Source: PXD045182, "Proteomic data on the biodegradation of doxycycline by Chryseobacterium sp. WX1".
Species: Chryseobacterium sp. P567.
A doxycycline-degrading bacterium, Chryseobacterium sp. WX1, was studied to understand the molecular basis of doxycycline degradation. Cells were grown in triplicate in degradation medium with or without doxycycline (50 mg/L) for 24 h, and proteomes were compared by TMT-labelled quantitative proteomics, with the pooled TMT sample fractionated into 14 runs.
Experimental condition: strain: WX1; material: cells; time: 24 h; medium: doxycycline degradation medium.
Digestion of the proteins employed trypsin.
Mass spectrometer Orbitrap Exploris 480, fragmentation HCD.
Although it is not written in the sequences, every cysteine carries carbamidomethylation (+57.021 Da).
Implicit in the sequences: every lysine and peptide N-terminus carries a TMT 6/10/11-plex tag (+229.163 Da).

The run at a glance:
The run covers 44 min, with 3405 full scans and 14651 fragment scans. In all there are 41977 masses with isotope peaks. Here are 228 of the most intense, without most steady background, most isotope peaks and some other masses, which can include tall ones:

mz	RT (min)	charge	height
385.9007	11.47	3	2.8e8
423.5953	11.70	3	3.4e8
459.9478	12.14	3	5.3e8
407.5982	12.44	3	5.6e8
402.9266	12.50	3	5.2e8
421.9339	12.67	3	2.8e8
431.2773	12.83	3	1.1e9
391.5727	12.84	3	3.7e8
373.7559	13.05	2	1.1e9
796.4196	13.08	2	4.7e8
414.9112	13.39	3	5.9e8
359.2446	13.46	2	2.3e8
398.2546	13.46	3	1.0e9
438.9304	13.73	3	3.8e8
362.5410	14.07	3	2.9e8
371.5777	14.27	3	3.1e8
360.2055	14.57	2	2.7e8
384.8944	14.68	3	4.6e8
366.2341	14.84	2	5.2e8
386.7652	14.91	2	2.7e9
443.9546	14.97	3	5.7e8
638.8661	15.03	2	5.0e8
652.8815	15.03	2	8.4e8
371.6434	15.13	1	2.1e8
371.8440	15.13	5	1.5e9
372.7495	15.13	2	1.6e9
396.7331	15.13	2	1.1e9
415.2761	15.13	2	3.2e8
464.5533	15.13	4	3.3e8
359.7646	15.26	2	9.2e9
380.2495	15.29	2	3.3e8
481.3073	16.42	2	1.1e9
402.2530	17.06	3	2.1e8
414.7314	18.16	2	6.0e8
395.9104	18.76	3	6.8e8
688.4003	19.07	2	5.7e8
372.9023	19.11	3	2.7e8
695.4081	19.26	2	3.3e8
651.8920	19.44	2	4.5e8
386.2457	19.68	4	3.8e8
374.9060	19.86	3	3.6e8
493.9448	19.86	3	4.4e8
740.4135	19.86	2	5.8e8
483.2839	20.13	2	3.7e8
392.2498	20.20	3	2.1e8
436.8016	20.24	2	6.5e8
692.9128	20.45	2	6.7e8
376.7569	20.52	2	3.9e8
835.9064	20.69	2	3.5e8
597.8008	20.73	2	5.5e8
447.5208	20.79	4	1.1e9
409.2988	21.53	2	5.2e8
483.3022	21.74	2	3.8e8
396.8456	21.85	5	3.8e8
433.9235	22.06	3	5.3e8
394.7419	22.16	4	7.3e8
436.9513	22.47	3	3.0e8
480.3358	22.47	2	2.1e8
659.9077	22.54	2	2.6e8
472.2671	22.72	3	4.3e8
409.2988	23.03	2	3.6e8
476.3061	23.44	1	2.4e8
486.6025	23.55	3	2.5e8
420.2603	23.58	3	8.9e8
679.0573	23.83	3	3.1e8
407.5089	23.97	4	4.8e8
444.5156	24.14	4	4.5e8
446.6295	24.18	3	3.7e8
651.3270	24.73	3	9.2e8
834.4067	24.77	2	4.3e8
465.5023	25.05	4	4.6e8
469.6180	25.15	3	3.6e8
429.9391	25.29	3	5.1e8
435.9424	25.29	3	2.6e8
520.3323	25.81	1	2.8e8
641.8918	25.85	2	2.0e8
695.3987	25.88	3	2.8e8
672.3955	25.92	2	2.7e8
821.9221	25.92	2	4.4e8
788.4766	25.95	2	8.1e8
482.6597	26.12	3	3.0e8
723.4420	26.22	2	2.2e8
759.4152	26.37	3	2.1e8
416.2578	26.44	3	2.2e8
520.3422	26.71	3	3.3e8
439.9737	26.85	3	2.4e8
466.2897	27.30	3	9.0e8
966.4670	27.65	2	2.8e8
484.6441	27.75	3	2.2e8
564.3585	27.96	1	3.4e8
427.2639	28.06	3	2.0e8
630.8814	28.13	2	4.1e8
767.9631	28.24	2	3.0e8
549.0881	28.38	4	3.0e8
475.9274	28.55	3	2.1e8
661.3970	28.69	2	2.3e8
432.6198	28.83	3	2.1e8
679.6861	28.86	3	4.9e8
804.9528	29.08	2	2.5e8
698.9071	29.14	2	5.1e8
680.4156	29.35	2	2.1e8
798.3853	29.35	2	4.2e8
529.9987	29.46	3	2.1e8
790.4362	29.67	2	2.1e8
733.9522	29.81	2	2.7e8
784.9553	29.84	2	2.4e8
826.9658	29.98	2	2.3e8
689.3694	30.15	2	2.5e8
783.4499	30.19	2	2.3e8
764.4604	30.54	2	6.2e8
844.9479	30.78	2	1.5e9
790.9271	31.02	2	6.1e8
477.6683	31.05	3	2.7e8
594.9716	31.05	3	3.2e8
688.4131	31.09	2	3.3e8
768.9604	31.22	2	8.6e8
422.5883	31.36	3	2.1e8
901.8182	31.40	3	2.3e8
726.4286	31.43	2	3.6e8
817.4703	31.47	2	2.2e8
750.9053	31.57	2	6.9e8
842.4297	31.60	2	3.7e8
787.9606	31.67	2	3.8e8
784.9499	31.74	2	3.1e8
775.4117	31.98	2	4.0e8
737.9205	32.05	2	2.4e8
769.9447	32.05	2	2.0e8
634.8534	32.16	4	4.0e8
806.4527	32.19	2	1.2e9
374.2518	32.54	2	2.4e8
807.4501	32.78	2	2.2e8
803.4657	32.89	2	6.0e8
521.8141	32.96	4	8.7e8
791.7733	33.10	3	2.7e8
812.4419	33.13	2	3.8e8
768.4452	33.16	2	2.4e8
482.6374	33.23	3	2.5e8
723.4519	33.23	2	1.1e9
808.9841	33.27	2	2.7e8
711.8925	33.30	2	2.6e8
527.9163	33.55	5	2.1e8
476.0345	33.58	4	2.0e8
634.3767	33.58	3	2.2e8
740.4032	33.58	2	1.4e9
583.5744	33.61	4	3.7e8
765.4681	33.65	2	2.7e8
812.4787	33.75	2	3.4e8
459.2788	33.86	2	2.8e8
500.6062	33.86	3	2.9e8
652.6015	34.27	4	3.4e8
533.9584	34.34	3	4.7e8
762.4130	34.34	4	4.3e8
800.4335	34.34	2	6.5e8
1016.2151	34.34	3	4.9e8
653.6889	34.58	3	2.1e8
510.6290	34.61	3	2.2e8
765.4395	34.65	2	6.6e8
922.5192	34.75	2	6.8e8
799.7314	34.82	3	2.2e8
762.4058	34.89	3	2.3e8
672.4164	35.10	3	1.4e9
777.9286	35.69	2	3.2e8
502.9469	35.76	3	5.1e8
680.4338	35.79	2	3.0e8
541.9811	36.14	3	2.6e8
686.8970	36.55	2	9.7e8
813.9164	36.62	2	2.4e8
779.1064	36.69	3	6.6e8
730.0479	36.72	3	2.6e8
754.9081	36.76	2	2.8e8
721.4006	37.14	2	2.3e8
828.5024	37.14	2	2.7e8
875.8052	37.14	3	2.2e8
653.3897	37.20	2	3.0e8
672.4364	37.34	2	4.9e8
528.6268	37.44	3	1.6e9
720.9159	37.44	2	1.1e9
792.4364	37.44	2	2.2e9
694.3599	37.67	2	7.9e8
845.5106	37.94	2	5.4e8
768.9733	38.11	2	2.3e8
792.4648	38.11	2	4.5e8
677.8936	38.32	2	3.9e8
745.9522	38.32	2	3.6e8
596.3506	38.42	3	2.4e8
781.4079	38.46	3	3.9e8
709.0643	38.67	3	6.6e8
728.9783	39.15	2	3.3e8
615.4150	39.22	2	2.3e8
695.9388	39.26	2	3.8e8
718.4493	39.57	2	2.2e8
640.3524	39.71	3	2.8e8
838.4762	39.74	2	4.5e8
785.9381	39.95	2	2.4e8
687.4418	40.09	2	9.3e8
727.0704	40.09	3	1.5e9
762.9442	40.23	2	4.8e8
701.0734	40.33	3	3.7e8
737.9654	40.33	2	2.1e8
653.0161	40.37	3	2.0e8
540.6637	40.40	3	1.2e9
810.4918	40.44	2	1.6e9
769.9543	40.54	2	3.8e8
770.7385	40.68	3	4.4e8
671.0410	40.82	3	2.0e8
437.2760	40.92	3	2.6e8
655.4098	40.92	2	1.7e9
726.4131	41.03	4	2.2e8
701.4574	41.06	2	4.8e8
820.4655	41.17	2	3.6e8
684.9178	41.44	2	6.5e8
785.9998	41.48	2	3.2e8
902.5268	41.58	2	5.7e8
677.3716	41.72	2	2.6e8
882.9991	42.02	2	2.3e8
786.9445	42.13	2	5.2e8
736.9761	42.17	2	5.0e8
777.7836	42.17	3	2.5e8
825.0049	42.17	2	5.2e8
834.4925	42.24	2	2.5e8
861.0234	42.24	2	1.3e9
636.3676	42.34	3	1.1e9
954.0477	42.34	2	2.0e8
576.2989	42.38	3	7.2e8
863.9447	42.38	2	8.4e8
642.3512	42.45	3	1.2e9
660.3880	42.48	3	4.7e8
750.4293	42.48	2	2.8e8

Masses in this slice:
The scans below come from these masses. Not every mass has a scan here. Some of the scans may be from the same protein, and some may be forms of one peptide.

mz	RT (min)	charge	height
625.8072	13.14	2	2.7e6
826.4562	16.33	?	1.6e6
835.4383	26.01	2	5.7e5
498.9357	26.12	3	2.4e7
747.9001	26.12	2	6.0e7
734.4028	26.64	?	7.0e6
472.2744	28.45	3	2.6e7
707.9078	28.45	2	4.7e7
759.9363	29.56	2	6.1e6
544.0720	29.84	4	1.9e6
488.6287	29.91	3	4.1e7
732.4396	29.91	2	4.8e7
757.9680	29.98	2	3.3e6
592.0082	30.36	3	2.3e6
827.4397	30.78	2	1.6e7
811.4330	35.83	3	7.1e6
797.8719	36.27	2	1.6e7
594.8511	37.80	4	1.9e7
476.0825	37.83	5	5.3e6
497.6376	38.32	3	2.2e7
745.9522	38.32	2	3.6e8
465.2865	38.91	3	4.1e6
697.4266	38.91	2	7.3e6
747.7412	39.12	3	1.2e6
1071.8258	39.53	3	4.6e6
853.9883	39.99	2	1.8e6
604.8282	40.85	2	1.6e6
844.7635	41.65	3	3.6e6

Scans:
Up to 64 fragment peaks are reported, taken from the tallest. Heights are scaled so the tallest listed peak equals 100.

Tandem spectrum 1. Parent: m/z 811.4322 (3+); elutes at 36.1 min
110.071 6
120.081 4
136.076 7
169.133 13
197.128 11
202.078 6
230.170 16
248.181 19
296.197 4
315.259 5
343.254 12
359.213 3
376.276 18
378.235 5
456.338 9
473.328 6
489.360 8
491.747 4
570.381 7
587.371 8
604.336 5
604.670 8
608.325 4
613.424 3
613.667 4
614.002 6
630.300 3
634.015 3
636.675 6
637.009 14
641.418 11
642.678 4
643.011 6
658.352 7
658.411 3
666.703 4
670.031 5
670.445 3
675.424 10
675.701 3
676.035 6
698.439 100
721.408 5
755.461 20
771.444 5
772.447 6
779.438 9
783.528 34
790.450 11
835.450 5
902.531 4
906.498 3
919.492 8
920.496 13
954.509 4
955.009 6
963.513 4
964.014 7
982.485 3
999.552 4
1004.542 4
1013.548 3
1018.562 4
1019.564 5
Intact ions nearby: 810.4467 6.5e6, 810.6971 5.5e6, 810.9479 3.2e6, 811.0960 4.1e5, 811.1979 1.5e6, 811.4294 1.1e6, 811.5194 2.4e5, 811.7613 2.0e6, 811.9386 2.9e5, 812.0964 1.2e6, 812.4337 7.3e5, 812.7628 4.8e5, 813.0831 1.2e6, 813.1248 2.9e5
Interpretation: YTNINM[Oxidation]NYTGIFPAGGPK
Estimated confidence: 0.90
Source protein: a variant or close relative of TonB-dependent receptor (EU348_06015, A0A411DK81, Chryseobacterium indologenes)
Fragment ions:
y6	755.461
y1	376.276
intact tag	230.170
y4	587.371
imm(Y)	136.076
y2	473.328
b5	835.450
y6(2+)	378.235
b4	721.408
y7	902.531
b3	608.325
imm(F)	120.081
y5	658.411
b6	982.485

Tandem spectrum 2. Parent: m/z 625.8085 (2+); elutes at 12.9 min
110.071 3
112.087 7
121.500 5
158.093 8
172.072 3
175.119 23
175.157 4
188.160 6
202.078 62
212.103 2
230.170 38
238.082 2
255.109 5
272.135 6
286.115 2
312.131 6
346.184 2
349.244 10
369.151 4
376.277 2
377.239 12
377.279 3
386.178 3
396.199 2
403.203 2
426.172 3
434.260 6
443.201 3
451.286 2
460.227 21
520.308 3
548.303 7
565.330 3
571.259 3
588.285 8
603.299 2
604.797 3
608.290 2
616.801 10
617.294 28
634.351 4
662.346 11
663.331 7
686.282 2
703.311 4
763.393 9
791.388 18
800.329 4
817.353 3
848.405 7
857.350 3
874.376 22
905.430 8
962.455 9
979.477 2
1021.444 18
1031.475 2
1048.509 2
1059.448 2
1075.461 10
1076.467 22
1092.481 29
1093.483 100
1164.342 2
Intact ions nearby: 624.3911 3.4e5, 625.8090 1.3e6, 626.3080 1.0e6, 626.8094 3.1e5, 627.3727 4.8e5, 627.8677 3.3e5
Interpretation: FGNN[Deamidated]QGGGNR
Estimated confidence: 0.95
Runners-up: FGNNQ[Deamidated]GGGNR 0.05
Source protein: Translation initiation factor IF-2 (infB, A0A411DR33, Chryseobacterium indologenes)
Fragment ions, taking the likeliest candidate:
intact tag	230.170
precursor-NH3(2+)	617.294
y1	175.119
y9	874.376
y5	460.227
b5	791.388
b1	377.239
precursor-H2O(2+)	616.801
a1	349.244
a5	763.393
b8	962.455
b7	905.430
y1-NH3	158.093
y6	588.285
b4	663.331
b3	548.303
imm(R-NH3)	112.087
b6	848.405
b2	434.260
y2-NH3	272.135
y7	703.311
y8-NH3	800.329
y4-NH3	386.178
y8	817.353
y9-NH3	857.350
a3	520.308
internal GGG	172.072
y5-NH3	443.201
y6-NH3	571.259
y3	346.184
internal GGGN	286.115
y7-NH3	686.282
y4	403.203

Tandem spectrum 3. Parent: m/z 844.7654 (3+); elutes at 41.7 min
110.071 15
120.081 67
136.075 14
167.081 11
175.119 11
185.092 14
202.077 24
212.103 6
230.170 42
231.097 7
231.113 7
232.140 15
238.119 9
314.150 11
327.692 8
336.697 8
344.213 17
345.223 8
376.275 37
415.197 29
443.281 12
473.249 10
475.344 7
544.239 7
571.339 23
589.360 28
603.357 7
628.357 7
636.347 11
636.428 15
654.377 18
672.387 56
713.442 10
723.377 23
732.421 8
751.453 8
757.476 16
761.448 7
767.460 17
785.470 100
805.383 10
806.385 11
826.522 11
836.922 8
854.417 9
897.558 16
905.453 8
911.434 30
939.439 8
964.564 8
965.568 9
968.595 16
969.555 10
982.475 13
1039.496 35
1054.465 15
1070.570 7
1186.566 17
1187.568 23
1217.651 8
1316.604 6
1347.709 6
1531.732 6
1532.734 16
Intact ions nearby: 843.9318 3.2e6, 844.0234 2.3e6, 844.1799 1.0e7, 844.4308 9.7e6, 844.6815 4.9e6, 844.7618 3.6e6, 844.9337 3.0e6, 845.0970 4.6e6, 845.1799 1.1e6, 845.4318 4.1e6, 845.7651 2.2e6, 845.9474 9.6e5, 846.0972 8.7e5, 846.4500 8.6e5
Interpretation: NVQTLPSFTEFGAGMSYQLGR
Estimated confidence: 0.99
Source protein: TonB-dependent receptor (EU348_06015, A0A411DK81, Chryseobacterium indologenes)
Fragment ions:
b5	785.470
imm(F)	120.081
b4	672.387
intact tag	230.170
y10	1039.496
y8	911.434
y11 isotope	1187.568
b3	571.339
y6	723.377
b4-H2O	654.377
y11	1186.566
b5-H2O	767.460
b1	344.213
a5	757.476
y2	232.140
imm(Y)	136.075
internal PS	185.092
y9	982.475
b2	443.281
y5	636.347
internal PS-H2O	167.081
y1	175.119
b7	969.555
y7	854.417
y3	345.223
internal TE	231.097
Probable co-eluting peptide: NEFGFDDFLK, 2+, precursor 845.45. Ions: y1 376.275, y3 636.428, y4 751.453, b6 939.439, b7 1054.465, y7 1070.570

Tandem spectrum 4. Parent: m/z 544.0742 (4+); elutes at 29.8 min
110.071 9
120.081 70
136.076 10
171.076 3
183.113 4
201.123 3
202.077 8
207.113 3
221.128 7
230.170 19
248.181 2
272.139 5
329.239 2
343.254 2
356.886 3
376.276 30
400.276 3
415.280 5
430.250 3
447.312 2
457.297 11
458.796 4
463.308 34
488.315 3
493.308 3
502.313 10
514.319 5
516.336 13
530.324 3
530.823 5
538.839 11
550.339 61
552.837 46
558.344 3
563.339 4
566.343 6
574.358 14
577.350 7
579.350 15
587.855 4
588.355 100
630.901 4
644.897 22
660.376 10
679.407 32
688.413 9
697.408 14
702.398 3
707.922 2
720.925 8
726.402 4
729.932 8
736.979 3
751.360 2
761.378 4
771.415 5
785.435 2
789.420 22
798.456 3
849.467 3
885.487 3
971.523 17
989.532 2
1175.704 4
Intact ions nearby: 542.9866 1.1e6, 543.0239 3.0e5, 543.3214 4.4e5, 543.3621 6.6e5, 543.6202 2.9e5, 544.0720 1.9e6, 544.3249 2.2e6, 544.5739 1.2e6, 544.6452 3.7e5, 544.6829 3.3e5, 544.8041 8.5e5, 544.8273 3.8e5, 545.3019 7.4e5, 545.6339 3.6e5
Interpretation: KIESSTAISTFSSK
Estimated confidence: 0.99
Source protein: TonB-dependent receptor (EU348_06015, A0A411DK81, Chryseobacterium indologenes)
Fragment ions:
b7(2+)	588.355
imm(F)	120.081
y3	550.339
b6(2+)	552.837
y2	463.308
y1	376.276
b8(2+)	644.897
intact tag	230.170
b7-H2O(2+)	579.350
y4	697.408
b5(2+)	502.313
b9(2+)	688.413
b10-H2O(2+)	729.932
b3(2+)	415.280
b4(2+)	458.796
b7	1175.704
internal IS-H2O	183.113
internal IS	201.123
b5-H2O(2+)	493.308
y5	798.456
y6	885.487

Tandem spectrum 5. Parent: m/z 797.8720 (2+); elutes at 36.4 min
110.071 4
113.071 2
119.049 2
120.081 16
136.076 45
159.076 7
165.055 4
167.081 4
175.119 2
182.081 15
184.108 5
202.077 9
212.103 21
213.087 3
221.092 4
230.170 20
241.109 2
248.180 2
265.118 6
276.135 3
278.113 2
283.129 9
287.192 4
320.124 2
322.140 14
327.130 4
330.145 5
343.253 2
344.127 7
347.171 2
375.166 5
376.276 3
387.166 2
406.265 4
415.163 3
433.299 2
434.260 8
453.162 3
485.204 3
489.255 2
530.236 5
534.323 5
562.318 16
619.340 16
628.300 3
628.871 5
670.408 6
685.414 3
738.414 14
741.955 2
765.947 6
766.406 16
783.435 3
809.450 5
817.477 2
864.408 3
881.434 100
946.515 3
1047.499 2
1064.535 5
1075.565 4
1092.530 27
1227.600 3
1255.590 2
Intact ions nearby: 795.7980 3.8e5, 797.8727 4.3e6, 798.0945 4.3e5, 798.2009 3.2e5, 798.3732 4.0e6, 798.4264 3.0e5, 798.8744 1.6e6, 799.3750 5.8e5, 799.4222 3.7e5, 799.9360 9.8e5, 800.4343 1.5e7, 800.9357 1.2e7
Interpretation: GFQGFDPNYGTY
Estimated confidence: 0.99
Source protein: TonB-dependent receptor (EU348_06015, A0A411DK81, Chryseobacterium indologenes)
Fragment ions:
b6	881.434
imm(Y)	136.076
b8	1092.530
internal PN	212.103
intact tag	230.170
b5	766.406
b4	619.340
b3	562.318
imm(F)	120.081
y1	182.081
y3-H2O	322.140
a5	738.414
y2	283.129
b2	434.260
internal GT	159.076
y2-H2O	265.118
a8	1064.535
internal PN-CO	184.108
a3	534.323
internal PNY	375.166
b1	287.192
internal YG	221.092
a2	406.265
internal DPN	327.130
a9	1227.600
b6-NH3	864.408
internal FQ	276.135
internal DP	213.087
y4-H2O	485.204
internal NY	278.113
internal GFD	320.124
b9	1255.590

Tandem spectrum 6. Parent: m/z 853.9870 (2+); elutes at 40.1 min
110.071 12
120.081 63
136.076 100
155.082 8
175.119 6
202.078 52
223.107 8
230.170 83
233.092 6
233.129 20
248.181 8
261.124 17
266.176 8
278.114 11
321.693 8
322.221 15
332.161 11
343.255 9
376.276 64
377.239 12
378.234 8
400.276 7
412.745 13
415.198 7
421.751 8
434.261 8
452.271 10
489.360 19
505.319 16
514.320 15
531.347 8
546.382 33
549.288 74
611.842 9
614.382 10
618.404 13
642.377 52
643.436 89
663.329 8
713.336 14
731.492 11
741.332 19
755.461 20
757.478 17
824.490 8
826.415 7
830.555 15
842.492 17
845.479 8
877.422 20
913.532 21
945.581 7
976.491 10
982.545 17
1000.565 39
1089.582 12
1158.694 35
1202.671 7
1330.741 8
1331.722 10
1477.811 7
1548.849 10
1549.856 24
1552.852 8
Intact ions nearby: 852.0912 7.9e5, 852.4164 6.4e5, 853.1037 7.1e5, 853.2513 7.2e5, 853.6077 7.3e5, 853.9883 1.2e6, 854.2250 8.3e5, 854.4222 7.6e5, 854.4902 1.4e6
Interpretation: FGN[Deamidated]NVDVLLEK
Estimated confidence: 0.99
Source protein: Translation initiation factor IF-2 (infB, A0A411DR33, Chryseobacterium indologenes)
Fragment ions:
intact tag	230.170
b3	549.288
y1	376.276
imm(F)	120.081
y8	1158.694
b6	877.422
y2	505.319
y5	830.555
y7-NH3(2+)	514.320
y3	618.404
b1	377.239
b8	1089.582
y4	731.492
b7	976.491
precursor-NH3(2+)	845.479
b2	434.261
b4	663.329
y10	1330.741
b9	1202.671
y6	945.581

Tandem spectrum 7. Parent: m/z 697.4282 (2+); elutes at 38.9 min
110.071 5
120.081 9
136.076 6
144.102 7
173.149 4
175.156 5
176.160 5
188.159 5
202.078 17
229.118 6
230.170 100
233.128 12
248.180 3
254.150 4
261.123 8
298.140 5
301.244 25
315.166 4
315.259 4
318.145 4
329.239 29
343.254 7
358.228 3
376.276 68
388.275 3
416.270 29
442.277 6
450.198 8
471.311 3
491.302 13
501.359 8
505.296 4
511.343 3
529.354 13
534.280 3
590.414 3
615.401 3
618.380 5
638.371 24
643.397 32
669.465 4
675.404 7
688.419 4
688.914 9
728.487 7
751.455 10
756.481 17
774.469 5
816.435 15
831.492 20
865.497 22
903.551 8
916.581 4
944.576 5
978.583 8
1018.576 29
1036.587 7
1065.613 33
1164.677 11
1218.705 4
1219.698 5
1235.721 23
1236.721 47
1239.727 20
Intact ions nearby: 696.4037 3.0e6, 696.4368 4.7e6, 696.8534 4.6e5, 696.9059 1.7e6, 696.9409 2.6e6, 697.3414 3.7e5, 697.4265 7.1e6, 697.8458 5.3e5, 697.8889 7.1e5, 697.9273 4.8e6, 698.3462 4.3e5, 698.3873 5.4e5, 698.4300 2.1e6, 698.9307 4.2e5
Interpretation: VSINIFDK
Estimated confidence: 0.99
Source protein: Type IX secretion system sortase PorU (porU, A0A411DIV1, Chryseobacterium indologenes)
Fragment ions:
intact tag	230.170
y1	376.276
y7	1065.613
b4	643.397
b2	416.270
b1	329.239
b7	1018.576
a1	301.244
y3	638.371
y5	865.497
b5	756.481
y2	491.302
b3	529.354
y4	751.455
imm(F)	120.081
precursor-NH3(2+)	688.914
y6	978.583
b6	903.551
a3	501.359
a5	728.487
internal SIN	315.166
precursor-H2O(2+)	688.419
b3-H2O	511.343
a2	388.275
a4	615.401

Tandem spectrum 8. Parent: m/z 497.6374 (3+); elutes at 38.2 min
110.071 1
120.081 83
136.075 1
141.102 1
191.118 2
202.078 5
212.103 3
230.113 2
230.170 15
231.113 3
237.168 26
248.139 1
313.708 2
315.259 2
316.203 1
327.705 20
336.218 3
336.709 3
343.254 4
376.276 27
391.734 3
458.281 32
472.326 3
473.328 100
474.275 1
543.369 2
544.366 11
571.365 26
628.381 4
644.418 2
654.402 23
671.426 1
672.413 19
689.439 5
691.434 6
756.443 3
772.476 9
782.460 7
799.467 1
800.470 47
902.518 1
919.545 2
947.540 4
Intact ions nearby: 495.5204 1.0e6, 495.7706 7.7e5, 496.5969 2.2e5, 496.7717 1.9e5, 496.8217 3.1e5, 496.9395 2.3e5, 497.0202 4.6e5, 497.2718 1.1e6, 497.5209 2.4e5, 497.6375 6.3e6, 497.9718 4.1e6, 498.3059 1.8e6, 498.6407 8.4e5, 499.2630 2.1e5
Interpretation: IDLTQFAPK
Estimated confidence: 0.99
Source protein: Translation initiation factor IF-2 (infB, A0A411DR33, Chryseobacterium indologenes)
Fragment ions:
y2	473.328
imm(F)	120.081
b5	800.470
b2	458.281
y1	376.276
y2(2+)	237.168
b3	571.365
b4-H2O	654.402
b4	672.413
intact tag	230.170
y3	544.366
a5	772.476
b5-H2O	782.460
y4	691.434
b6	947.540
b1	343.254
internal TQ-H2O	212.103
a4	644.418
a6	919.545
a3	543.369
a1	315.259
internal TQ	230.113

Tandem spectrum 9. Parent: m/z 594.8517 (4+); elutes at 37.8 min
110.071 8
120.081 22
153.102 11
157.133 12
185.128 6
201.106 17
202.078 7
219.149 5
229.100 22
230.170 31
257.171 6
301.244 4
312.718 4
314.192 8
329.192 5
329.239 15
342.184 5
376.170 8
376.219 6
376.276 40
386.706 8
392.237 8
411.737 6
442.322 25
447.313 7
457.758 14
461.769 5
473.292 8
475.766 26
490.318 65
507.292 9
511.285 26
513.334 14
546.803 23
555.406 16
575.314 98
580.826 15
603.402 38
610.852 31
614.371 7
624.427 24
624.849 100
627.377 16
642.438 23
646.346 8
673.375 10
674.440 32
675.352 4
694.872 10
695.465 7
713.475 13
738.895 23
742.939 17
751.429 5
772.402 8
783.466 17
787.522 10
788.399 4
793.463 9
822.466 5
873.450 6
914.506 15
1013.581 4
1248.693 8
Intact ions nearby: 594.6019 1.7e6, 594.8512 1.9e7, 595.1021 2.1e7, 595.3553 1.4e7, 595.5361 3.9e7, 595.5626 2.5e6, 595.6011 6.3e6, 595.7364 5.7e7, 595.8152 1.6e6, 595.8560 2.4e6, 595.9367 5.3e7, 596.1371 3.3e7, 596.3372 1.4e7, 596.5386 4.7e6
Interpretation: EAIAHAQAAGVPMIIAINK
Estimated confidence: 0.99
Source protein: Translation initiation factor IF-2 (infB, A0A411DR33, Chryseobacterium indologenes)
Fragment ions:
b11(2+)	624.849
b10(2+)	575.314
y2	490.318
y1	376.276
y3	603.402
y4	674.440
intact tag	230.170
b7(2+)	475.766
b8(2+)	511.285
b9(2+)	546.803
b13(2+)	738.895
internal PM	229.100
internal PM-CO	201.106
internal AI-CO	157.133
y5	787.522
b12(2+)	673.375
imm(H)	110.071
b11	1248.693
y2-NH3	473.292
b4	614.371
b6(2+)	411.737
internal AI	185.128
b5(2+)	376.219
b5	751.429
internal PMI	342.184
b6	822.466

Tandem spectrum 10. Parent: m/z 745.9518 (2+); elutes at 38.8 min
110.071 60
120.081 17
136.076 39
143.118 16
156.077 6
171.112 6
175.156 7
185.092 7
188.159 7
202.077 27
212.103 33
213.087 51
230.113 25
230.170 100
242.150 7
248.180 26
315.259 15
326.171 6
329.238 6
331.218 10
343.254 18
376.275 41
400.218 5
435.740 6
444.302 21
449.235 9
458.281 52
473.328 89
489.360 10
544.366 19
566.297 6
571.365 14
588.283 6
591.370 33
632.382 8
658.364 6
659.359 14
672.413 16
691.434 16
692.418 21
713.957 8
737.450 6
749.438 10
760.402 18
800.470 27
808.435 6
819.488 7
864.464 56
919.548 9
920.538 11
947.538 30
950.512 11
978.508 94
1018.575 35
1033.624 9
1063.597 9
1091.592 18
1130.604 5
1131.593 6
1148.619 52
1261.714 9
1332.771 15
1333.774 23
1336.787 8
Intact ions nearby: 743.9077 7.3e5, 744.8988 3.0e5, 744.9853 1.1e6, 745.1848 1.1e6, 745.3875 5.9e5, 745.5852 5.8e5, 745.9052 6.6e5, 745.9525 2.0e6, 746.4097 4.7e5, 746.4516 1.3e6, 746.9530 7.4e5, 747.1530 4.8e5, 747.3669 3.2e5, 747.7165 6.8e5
Same neutral mass as scan 8, in a different charge state. Shared peaks include that scan's b3, b4, b5, b6, y1, y2, y3 and y4.
Interpretation: IDLTQFAPK
Estimated confidence: 0.99
Source protein: Translation initiation factor IF-2 (infB, A0A411DR33, Chryseobacterium indologenes)
Fragment ions:
intact tag	230.170
y2	473.328
b2	458.281
y1	376.275
b7	1018.575
b6	947.538
b5	800.470
y3	544.366
b1	343.254
imm(F)	120.081
b4	672.413
y4	691.434
a1	315.259
b3	571.365
y6	920.538
y7	1033.624
a6	919.548
y5	819.488

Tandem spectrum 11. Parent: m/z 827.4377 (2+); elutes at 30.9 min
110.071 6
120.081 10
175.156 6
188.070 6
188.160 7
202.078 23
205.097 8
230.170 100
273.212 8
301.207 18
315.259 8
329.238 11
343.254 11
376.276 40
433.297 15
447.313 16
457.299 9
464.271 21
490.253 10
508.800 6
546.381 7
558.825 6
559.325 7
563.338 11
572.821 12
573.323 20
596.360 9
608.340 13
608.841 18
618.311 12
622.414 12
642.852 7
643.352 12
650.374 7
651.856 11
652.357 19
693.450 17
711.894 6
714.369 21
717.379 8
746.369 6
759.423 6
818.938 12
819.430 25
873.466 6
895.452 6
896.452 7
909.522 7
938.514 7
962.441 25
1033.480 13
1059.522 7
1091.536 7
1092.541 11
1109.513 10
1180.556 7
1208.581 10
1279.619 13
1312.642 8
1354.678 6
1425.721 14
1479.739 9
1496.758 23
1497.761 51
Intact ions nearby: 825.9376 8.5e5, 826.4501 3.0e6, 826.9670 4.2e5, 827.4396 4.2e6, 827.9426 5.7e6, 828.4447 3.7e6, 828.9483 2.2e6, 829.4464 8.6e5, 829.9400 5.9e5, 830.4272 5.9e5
Interpretation: AYVSMNYYGK
Estimated confidence: 0.99
Source protein: TonB-dependent receptor (EU348_06015, A0A411DK81, Chryseobacterium indologenes)
Fragment ions:
intact tag	230.170
y1	376.276
b2	464.271
b1	301.207
y2	433.297
b3	563.338
y3	596.360
a1	273.212
b4	650.374
y7	1091.536
b6	895.452
y5	873.466
y4	759.423

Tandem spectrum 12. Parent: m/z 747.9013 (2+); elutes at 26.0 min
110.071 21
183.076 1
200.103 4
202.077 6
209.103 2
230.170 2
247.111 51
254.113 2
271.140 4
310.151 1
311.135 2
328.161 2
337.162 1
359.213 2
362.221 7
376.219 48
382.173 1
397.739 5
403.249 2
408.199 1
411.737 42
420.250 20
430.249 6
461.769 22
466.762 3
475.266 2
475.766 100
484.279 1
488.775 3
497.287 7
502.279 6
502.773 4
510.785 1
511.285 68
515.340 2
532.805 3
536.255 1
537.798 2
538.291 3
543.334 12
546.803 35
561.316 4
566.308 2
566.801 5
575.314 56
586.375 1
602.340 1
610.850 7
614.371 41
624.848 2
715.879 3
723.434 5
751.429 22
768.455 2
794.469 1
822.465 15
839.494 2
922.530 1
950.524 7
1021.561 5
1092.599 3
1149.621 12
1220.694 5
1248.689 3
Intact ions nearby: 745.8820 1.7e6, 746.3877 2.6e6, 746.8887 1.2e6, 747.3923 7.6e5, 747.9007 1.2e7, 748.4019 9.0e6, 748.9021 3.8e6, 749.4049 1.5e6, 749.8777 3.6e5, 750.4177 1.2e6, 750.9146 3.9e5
Against scan 9, the neutral mass is about 881.59 Da lighter. The peaks in common include that scan's b6, b6(2+), b7(2+), b8(2+), b9(2+), b10(2+), b11 and b11(2+).
Interpretation: EAIAHAQAAGVPM
Estimated confidence: 0.99
Source protein: Translation initiation factor IF-2 (infB, A0A411DR33, Chryseobacterium indologenes)
Fragment ions:
b7(2+)	475.766
b8(2+)	511.285
b10(2+)	575.314
y2	247.111
b6(2+)	411.737
b4	614.371
b9(2+)	546.803
b5	751.429
imm(H)	110.071
b6	822.465
b3	543.334
b10	1149.621
b7	950.524
b8-H2O(2+)	502.279
b2	430.249
b10-NH3(2+)	566.801
a5	723.434
a11	1220.694
b8	1021.561
internal AQ	200.103
b8-NH3(2+)	502.773
internal AQA	271.140
b7-H2O(2+)	466.762
b9	1092.599
b9-NH3(2+)	538.291
b11	1248.689
b9-H2O(2+)	537.798
intact tag	230.170
internal QAAG	328.161
a3	515.340
b10-H2O(2+)	566.308
b11(2+)	624.848
b1	359.213
internal AH	209.103
a6	794.469
internal AHAQ	408.199
a4	586.375
a7	922.530
internal HAQ	337.162

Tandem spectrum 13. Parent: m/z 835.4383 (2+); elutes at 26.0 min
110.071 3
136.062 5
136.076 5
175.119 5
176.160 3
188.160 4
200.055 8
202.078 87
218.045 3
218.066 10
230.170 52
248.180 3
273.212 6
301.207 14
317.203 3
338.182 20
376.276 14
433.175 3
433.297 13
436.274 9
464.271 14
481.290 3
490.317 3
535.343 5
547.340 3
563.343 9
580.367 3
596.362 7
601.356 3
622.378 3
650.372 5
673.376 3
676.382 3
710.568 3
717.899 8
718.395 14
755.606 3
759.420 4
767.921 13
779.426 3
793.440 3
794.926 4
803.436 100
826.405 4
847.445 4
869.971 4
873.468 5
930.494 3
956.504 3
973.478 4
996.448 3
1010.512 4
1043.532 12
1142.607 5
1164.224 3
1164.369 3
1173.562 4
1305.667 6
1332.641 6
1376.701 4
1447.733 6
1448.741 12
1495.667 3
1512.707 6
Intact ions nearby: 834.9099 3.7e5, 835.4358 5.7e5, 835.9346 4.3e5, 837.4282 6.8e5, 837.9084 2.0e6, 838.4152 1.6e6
Relative to scan 11, the neutral mass is about 16.00 Da heavier. Shared peaks include scan 11's b2, b3, b4, y1, y2, y3, y4 and y5.
Interpretation: AYVSM[Oxidation]NYYGK
Estimated confidence: 0.99
Source protein: TonB-dependent receptor (EU348_06015, A0A411DK81, Chryseobacterium indologenes)
Fragment ions:
precursor-CH4SO(2+)	803.436
intact tag	230.170
b2	464.271
b1	301.207
y1	376.276
y2	433.297
y7-CH4SO	1043.532
b3	563.343
a2	436.274
y3	596.362
y9-CH4SO	1305.667
a1	273.212
imm(Y)	136.076
y5	873.468
b4	650.372
y8-CH4SO	1142.607
a3	535.343
b6-CH4SO	847.445
b7-CH4SO	1010.512
y4	759.420
y6-CH4SO	956.504
a4	622.378

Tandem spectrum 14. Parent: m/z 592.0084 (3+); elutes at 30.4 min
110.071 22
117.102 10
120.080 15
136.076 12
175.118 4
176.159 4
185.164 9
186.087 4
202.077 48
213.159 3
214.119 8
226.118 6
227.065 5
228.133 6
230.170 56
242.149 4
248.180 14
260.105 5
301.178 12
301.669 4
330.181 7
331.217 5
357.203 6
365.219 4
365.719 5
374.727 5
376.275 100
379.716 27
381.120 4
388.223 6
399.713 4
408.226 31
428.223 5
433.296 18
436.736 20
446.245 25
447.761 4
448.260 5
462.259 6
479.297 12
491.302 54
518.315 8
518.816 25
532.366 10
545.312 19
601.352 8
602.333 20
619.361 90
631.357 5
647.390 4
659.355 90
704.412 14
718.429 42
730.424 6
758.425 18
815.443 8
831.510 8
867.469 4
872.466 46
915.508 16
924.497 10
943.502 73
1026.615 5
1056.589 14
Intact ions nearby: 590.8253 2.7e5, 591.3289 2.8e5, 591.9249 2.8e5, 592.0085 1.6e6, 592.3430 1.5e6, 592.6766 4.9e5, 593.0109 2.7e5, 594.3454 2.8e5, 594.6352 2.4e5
Interpretation: TDVNVGGALVQDK
Estimated confidence: 0.99
Source protein: TonB-dependent receptor (EU348_06015, A0A411DK81, Chryseobacterium indologenes)
Fragment ions:
y1	376.275
b4	659.355
y3	619.361
b8	943.502
intact tag	230.170
y2	491.302
b7	872.466
y4	718.429
b2	446.245
y3-NH3	602.333
b3	545.312
b5	758.425
a8	915.508
b9	1056.589
y3-H2O(2+)	301.178
internal LV-CO	185.164
y3-H2O	601.352
internal VN	214.119
y5	831.510
b6	815.443
internal VQ	228.133
a5	730.424
a4	631.357
b1	331.217
internal GAL	242.149
internal GGA	186.087
y3-NH3(2+)	301.669
internal LV	213.159

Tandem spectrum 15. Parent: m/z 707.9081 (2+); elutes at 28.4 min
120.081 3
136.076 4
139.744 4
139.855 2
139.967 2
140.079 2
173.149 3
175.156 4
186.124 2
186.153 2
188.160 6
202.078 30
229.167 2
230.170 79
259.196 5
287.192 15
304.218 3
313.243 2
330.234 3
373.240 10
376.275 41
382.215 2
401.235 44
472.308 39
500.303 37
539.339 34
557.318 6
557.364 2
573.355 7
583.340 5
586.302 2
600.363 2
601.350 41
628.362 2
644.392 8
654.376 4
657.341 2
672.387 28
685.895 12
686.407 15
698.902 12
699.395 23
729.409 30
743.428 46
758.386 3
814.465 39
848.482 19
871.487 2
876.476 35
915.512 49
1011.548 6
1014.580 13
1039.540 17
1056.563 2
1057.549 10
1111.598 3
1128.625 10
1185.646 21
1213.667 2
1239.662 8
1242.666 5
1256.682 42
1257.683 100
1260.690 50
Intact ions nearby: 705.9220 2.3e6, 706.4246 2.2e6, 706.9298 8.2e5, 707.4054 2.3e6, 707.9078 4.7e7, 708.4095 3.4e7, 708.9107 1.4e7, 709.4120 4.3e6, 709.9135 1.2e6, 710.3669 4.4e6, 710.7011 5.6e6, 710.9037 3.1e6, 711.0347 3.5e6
Interpretation: GNVTAGFYK
Estimated confidence: 0.99
Source protein: TonB-dependent receptor (EU348_06015, A0A411DK81, Chryseobacterium indologenes)
Fragment ions:
intact tag	230.170
y6	915.512
y4	743.428
b2	401.235
y1	376.275
b4	601.350
a3	472.308
y5	814.465
b3	500.303
b7	876.476
y2	539.339
b6	729.409
b5	672.387
precursor-NH3(2+)	699.395
a7	848.482
b8	1039.540
y3	686.407
b1	287.192
y7	1014.580
precursor-H2O(2+)	698.902
a2	373.240
y8	1128.625
a5	644.392
a4	573.355
a8	1011.548
a1	259.196
b4-H2O	583.340
b5-H2O	654.376
imm(Y)	136.076
imm(F)	120.081
y8-NH3	1111.598

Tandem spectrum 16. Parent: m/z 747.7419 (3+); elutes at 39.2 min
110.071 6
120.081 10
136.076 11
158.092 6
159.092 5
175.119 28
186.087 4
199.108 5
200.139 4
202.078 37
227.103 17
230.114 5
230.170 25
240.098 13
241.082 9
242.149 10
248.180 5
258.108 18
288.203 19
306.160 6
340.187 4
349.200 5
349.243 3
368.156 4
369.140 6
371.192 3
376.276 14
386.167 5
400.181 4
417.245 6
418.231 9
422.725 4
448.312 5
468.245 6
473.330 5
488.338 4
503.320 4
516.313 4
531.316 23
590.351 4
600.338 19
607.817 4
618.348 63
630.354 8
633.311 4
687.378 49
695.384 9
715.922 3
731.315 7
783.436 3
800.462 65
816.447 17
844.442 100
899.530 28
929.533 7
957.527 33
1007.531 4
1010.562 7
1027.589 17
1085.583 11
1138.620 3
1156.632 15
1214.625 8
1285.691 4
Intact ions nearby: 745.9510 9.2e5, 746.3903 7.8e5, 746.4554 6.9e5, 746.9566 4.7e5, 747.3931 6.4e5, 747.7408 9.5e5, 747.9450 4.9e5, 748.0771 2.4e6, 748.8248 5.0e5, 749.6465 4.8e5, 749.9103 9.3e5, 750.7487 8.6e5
Interpretation: GMLSPEIQEQVIGNVEIR
Estimated confidence: 0.99
Source protein: Translation initiation factor IF-2 (infB, A0A411DR33, Chryseobacterium indologenes)
Fragment ions:
b6	844.442
y7	800.462
b4	618.348
y6	687.378
b7	957.527
y1	175.119
y8	899.530
intact tag	230.170
b3	531.316
b4-H2O	600.338
y2	288.203
internal QE	258.108
a6	816.447
internal PE	227.103
y9	1027.589
y10	1156.632
internal QE-H2O	240.098
b8	1085.583
internal IQ	242.149
b2	418.231
b9	1214.625
y5	630.354
a7	929.533
y9-NH3	1010.562
y1-NH3	158.092
y3	417.245
internal PEIQ	468.245
internal PE-CO	199.108
internal QEQ	386.167
internal QE-CO	230.114
a4	590.351
a3	503.320
internal GNVE	400.181
internal PEI	340.187
y4	516.313
internal QEQ-H2O	368.156
y7-NH3	783.436
internal EIQ	371.192
y10-H2O	1138.620

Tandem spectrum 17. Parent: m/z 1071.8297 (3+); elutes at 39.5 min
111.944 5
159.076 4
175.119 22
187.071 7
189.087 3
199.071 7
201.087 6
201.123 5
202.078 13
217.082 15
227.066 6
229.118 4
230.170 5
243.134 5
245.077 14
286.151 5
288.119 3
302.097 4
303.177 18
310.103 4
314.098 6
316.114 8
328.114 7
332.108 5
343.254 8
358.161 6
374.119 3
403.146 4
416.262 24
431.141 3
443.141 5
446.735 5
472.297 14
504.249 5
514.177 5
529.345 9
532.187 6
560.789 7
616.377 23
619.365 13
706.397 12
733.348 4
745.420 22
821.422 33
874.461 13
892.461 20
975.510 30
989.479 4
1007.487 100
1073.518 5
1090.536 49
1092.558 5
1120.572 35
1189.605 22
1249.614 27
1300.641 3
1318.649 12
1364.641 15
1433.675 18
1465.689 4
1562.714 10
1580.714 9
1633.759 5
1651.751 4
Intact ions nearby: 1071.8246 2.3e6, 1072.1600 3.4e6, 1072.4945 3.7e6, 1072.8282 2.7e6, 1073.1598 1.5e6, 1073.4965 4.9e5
Interpretation: IEFSDADLEDTDAEDEVDTEESLLQR
Estimated confidence: 0.99
Source protein: Translation initiation factor IF-2 (infB, A0A411DR33, Chryseobacterium indologenes)
Fragment ions:
b7	1007.487
y9	1090.536
b8	1120.572
b5	821.422
y8	975.510
b9	1249.614
y3	416.262
y5	616.377
y1	175.119
y10	1189.605
y6	745.420
b6	892.461
y2	303.177
y12	1433.675
internal DT	217.082
b10	1364.641
internal ED	245.077
b2	472.297
b3	619.365
y7	874.461
y11	1318.649
b4	706.397
y13	1562.714
b12	1580.714
y4	529.345
b1	343.254
internal DAE	316.114
internal DA	187.071
internal DT-H2O	199.071
internal DLE	358.161
internal ED-H2O	227.066
internal AE	201.087
internal DTD-H2O	314.098
y2-NH3	286.151
y14	1633.759
internal SL	201.123
y9-NH3	1073.518
internal DTD	332.108
internal LE	243.134
intact tag	230.170
internal DTDA	403.146
b11	1465.689
b7-H2O	989.479
internal DAD	302.097
internal DA-CO	159.076
internal DL	229.118
b13	1651.751
internal EDE	374.119
internal DT-CO	189.087
y11-H2O	1300.641
internal DAED	431.141
internal TDA	288.119

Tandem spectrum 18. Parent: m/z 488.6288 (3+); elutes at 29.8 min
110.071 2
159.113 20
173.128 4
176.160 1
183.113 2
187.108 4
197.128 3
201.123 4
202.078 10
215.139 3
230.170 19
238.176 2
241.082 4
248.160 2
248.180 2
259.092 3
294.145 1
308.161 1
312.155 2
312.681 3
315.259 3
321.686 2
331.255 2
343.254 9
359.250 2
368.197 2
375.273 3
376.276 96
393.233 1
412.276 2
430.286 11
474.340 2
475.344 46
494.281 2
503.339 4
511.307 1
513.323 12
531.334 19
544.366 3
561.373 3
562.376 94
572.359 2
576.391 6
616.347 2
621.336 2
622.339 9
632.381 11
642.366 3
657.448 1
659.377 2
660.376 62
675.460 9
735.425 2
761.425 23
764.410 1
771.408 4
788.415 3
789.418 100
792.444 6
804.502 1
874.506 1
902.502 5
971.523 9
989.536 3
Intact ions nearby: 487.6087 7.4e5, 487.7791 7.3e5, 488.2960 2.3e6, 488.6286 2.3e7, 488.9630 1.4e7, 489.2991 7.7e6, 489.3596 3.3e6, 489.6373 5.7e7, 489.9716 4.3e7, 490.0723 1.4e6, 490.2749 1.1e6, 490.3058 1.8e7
Interpretation: LSTEEISVK
Estimated confidence: 0.99
Source protein: Translation initiation factor IF-2 (infB, A0A411DR33, Chryseobacterium indologenes)
Fragment ions:
b5	789.418
y1	376.276
y3	562.376
b4	660.376
y2	475.344
a5	761.425
internal SV-CO	159.113
intact tag	230.170
b3	531.334
b3-H2O	513.323
a4	632.381
b2	430.286
b1	343.254
y4	675.460
b7-H2O	971.523
b6	902.502
internal EE-H2O	241.082
internal IS-CO	173.128
internal IS	201.123
internal SV	187.108
b5-H2O	771.408
a3	503.339
a1	315.259
b4-H2O	642.366
internal EE	259.092
y3-H2O	544.366
b7	989.536
internal IS-H2O	183.113
b2-H2O	412.276
y2(2+)	238.176
y1-NH3	359.250
a6	874.506
y4-H2O	657.448
y5	804.502

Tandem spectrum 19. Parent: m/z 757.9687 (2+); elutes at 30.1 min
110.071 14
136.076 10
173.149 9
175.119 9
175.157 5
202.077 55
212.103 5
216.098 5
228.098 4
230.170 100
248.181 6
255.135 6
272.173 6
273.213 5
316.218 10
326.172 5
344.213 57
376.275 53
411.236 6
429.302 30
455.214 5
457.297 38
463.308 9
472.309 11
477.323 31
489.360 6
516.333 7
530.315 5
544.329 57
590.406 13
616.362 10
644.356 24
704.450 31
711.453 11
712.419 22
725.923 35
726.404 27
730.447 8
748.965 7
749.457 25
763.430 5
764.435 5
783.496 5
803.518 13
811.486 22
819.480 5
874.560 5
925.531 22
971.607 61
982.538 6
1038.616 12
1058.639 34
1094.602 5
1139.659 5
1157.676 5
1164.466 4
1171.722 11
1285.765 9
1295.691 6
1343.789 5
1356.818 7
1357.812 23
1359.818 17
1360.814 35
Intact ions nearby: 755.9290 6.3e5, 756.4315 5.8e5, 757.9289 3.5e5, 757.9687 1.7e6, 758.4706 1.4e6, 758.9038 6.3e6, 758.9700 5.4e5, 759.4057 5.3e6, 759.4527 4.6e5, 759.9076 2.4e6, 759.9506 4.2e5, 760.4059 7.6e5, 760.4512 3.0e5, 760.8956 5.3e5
Interpretation: NISPAVNITK
Estimated confidence: 0.95
Source protein: TonB-dependent receptor (EU348_06015, A0A411DK81, Chryseobacterium indologenes)
Fragment ions:
intact tag	230.170
y7	971.607
b1	344.213
b3	544.329
y1	376.275
b2	457.297
y8	1058.639
y4	704.450
y2	477.323
a2	429.302
precursor-NH3(2+)	749.457
b7	925.531
b6	811.486
b5	712.419
y3	590.406
y5	803.518
b8	1038.616
y9	1171.722
a1	316.218
a3	516.333
precursor-H2O(2+)	748.965
b9	1139.659
a6	783.496
y6	874.560

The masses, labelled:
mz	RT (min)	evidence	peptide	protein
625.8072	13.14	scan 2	FGNN[Deamidated]QGGGNR (site uncertain)	infB
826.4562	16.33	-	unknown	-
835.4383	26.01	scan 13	AYVSM[Oxidation]NYYGK	TonB-dependent receptor (A0A411DK81)
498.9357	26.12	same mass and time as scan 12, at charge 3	EAIAHAQAAGVPM	infB
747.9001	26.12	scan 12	EAIAHAQAAGVPM	infB
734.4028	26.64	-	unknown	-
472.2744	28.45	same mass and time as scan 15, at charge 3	GNVTAGFYK	TonB-dependent receptor (A0A411DK81)
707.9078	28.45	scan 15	GNVTAGFYK	TonB-dependent receptor (A0A411DK81)
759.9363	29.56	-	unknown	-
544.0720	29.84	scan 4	KIESSTAISTFSSK	TonB-dependent receptor (A0A411DK81)
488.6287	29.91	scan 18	LSTEEISVK	infB
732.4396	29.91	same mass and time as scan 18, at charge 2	LSTEEISVK	infB
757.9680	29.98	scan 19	NISPAVNITK	TonB-dependent receptor (A0A411DK81)
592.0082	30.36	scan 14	TDVNVGGALVQDK	TonB-dependent receptor (A0A411DK81)
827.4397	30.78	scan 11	AYVSMNYYGK	TonB-dependent receptor (A0A411DK81)
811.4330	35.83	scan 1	YTNINM[Oxidation]NYTGIFPAGGPK	a variant or close relative of TonB-dependent receptor (A0A411DK81)
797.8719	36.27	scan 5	GFQGFDPNYGTY	TonB-dependent receptor (A0A411DK81)
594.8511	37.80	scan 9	EAIAHAQAAGVPMIIAINK	infB
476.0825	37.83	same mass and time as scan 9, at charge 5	EAIAHAQAAGVPMIIAINK	infB
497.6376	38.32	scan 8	IDLTQFAPK	infB
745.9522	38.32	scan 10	IDLTQFAPK	infB
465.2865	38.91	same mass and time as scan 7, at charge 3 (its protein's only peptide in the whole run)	VSINIFDK	porU (rests on one peptide)
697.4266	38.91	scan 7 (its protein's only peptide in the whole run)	VSINIFDK	porU (rests on one peptide)
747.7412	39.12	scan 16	GMLSPEIQEQVIGNVEIR	infB
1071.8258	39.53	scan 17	IEFSDADLEDTDAEDEVDTEESLLQR	infB
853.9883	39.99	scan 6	FGN[Deamidated]NVDVLLEK	infB
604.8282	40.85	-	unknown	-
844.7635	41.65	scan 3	NVQTLPSFTEFGAGMSYQLGR	TonB-dependent receptor (A0A411DK81)

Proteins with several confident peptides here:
- Scans 1, 3, 4, 5, 11, 13, 14, 15 and 19: 8 peptides of TonB-dependent receptor (EU348_06015, A0A411DK81, Chryseobacterium indologenes) or of its close relatives.
- Scans 2, 6, 8, 9, 10, 12, 16, 17 and 18: 8 peptides of Translation initiation factor IF-2 (infB, A0A411DR33, Chryseobacterium indologenes). These scans cover residues 237-245, 319-328, 461-486, 578-596, 636-646, 810-818 and 883-900 of its 989 residues.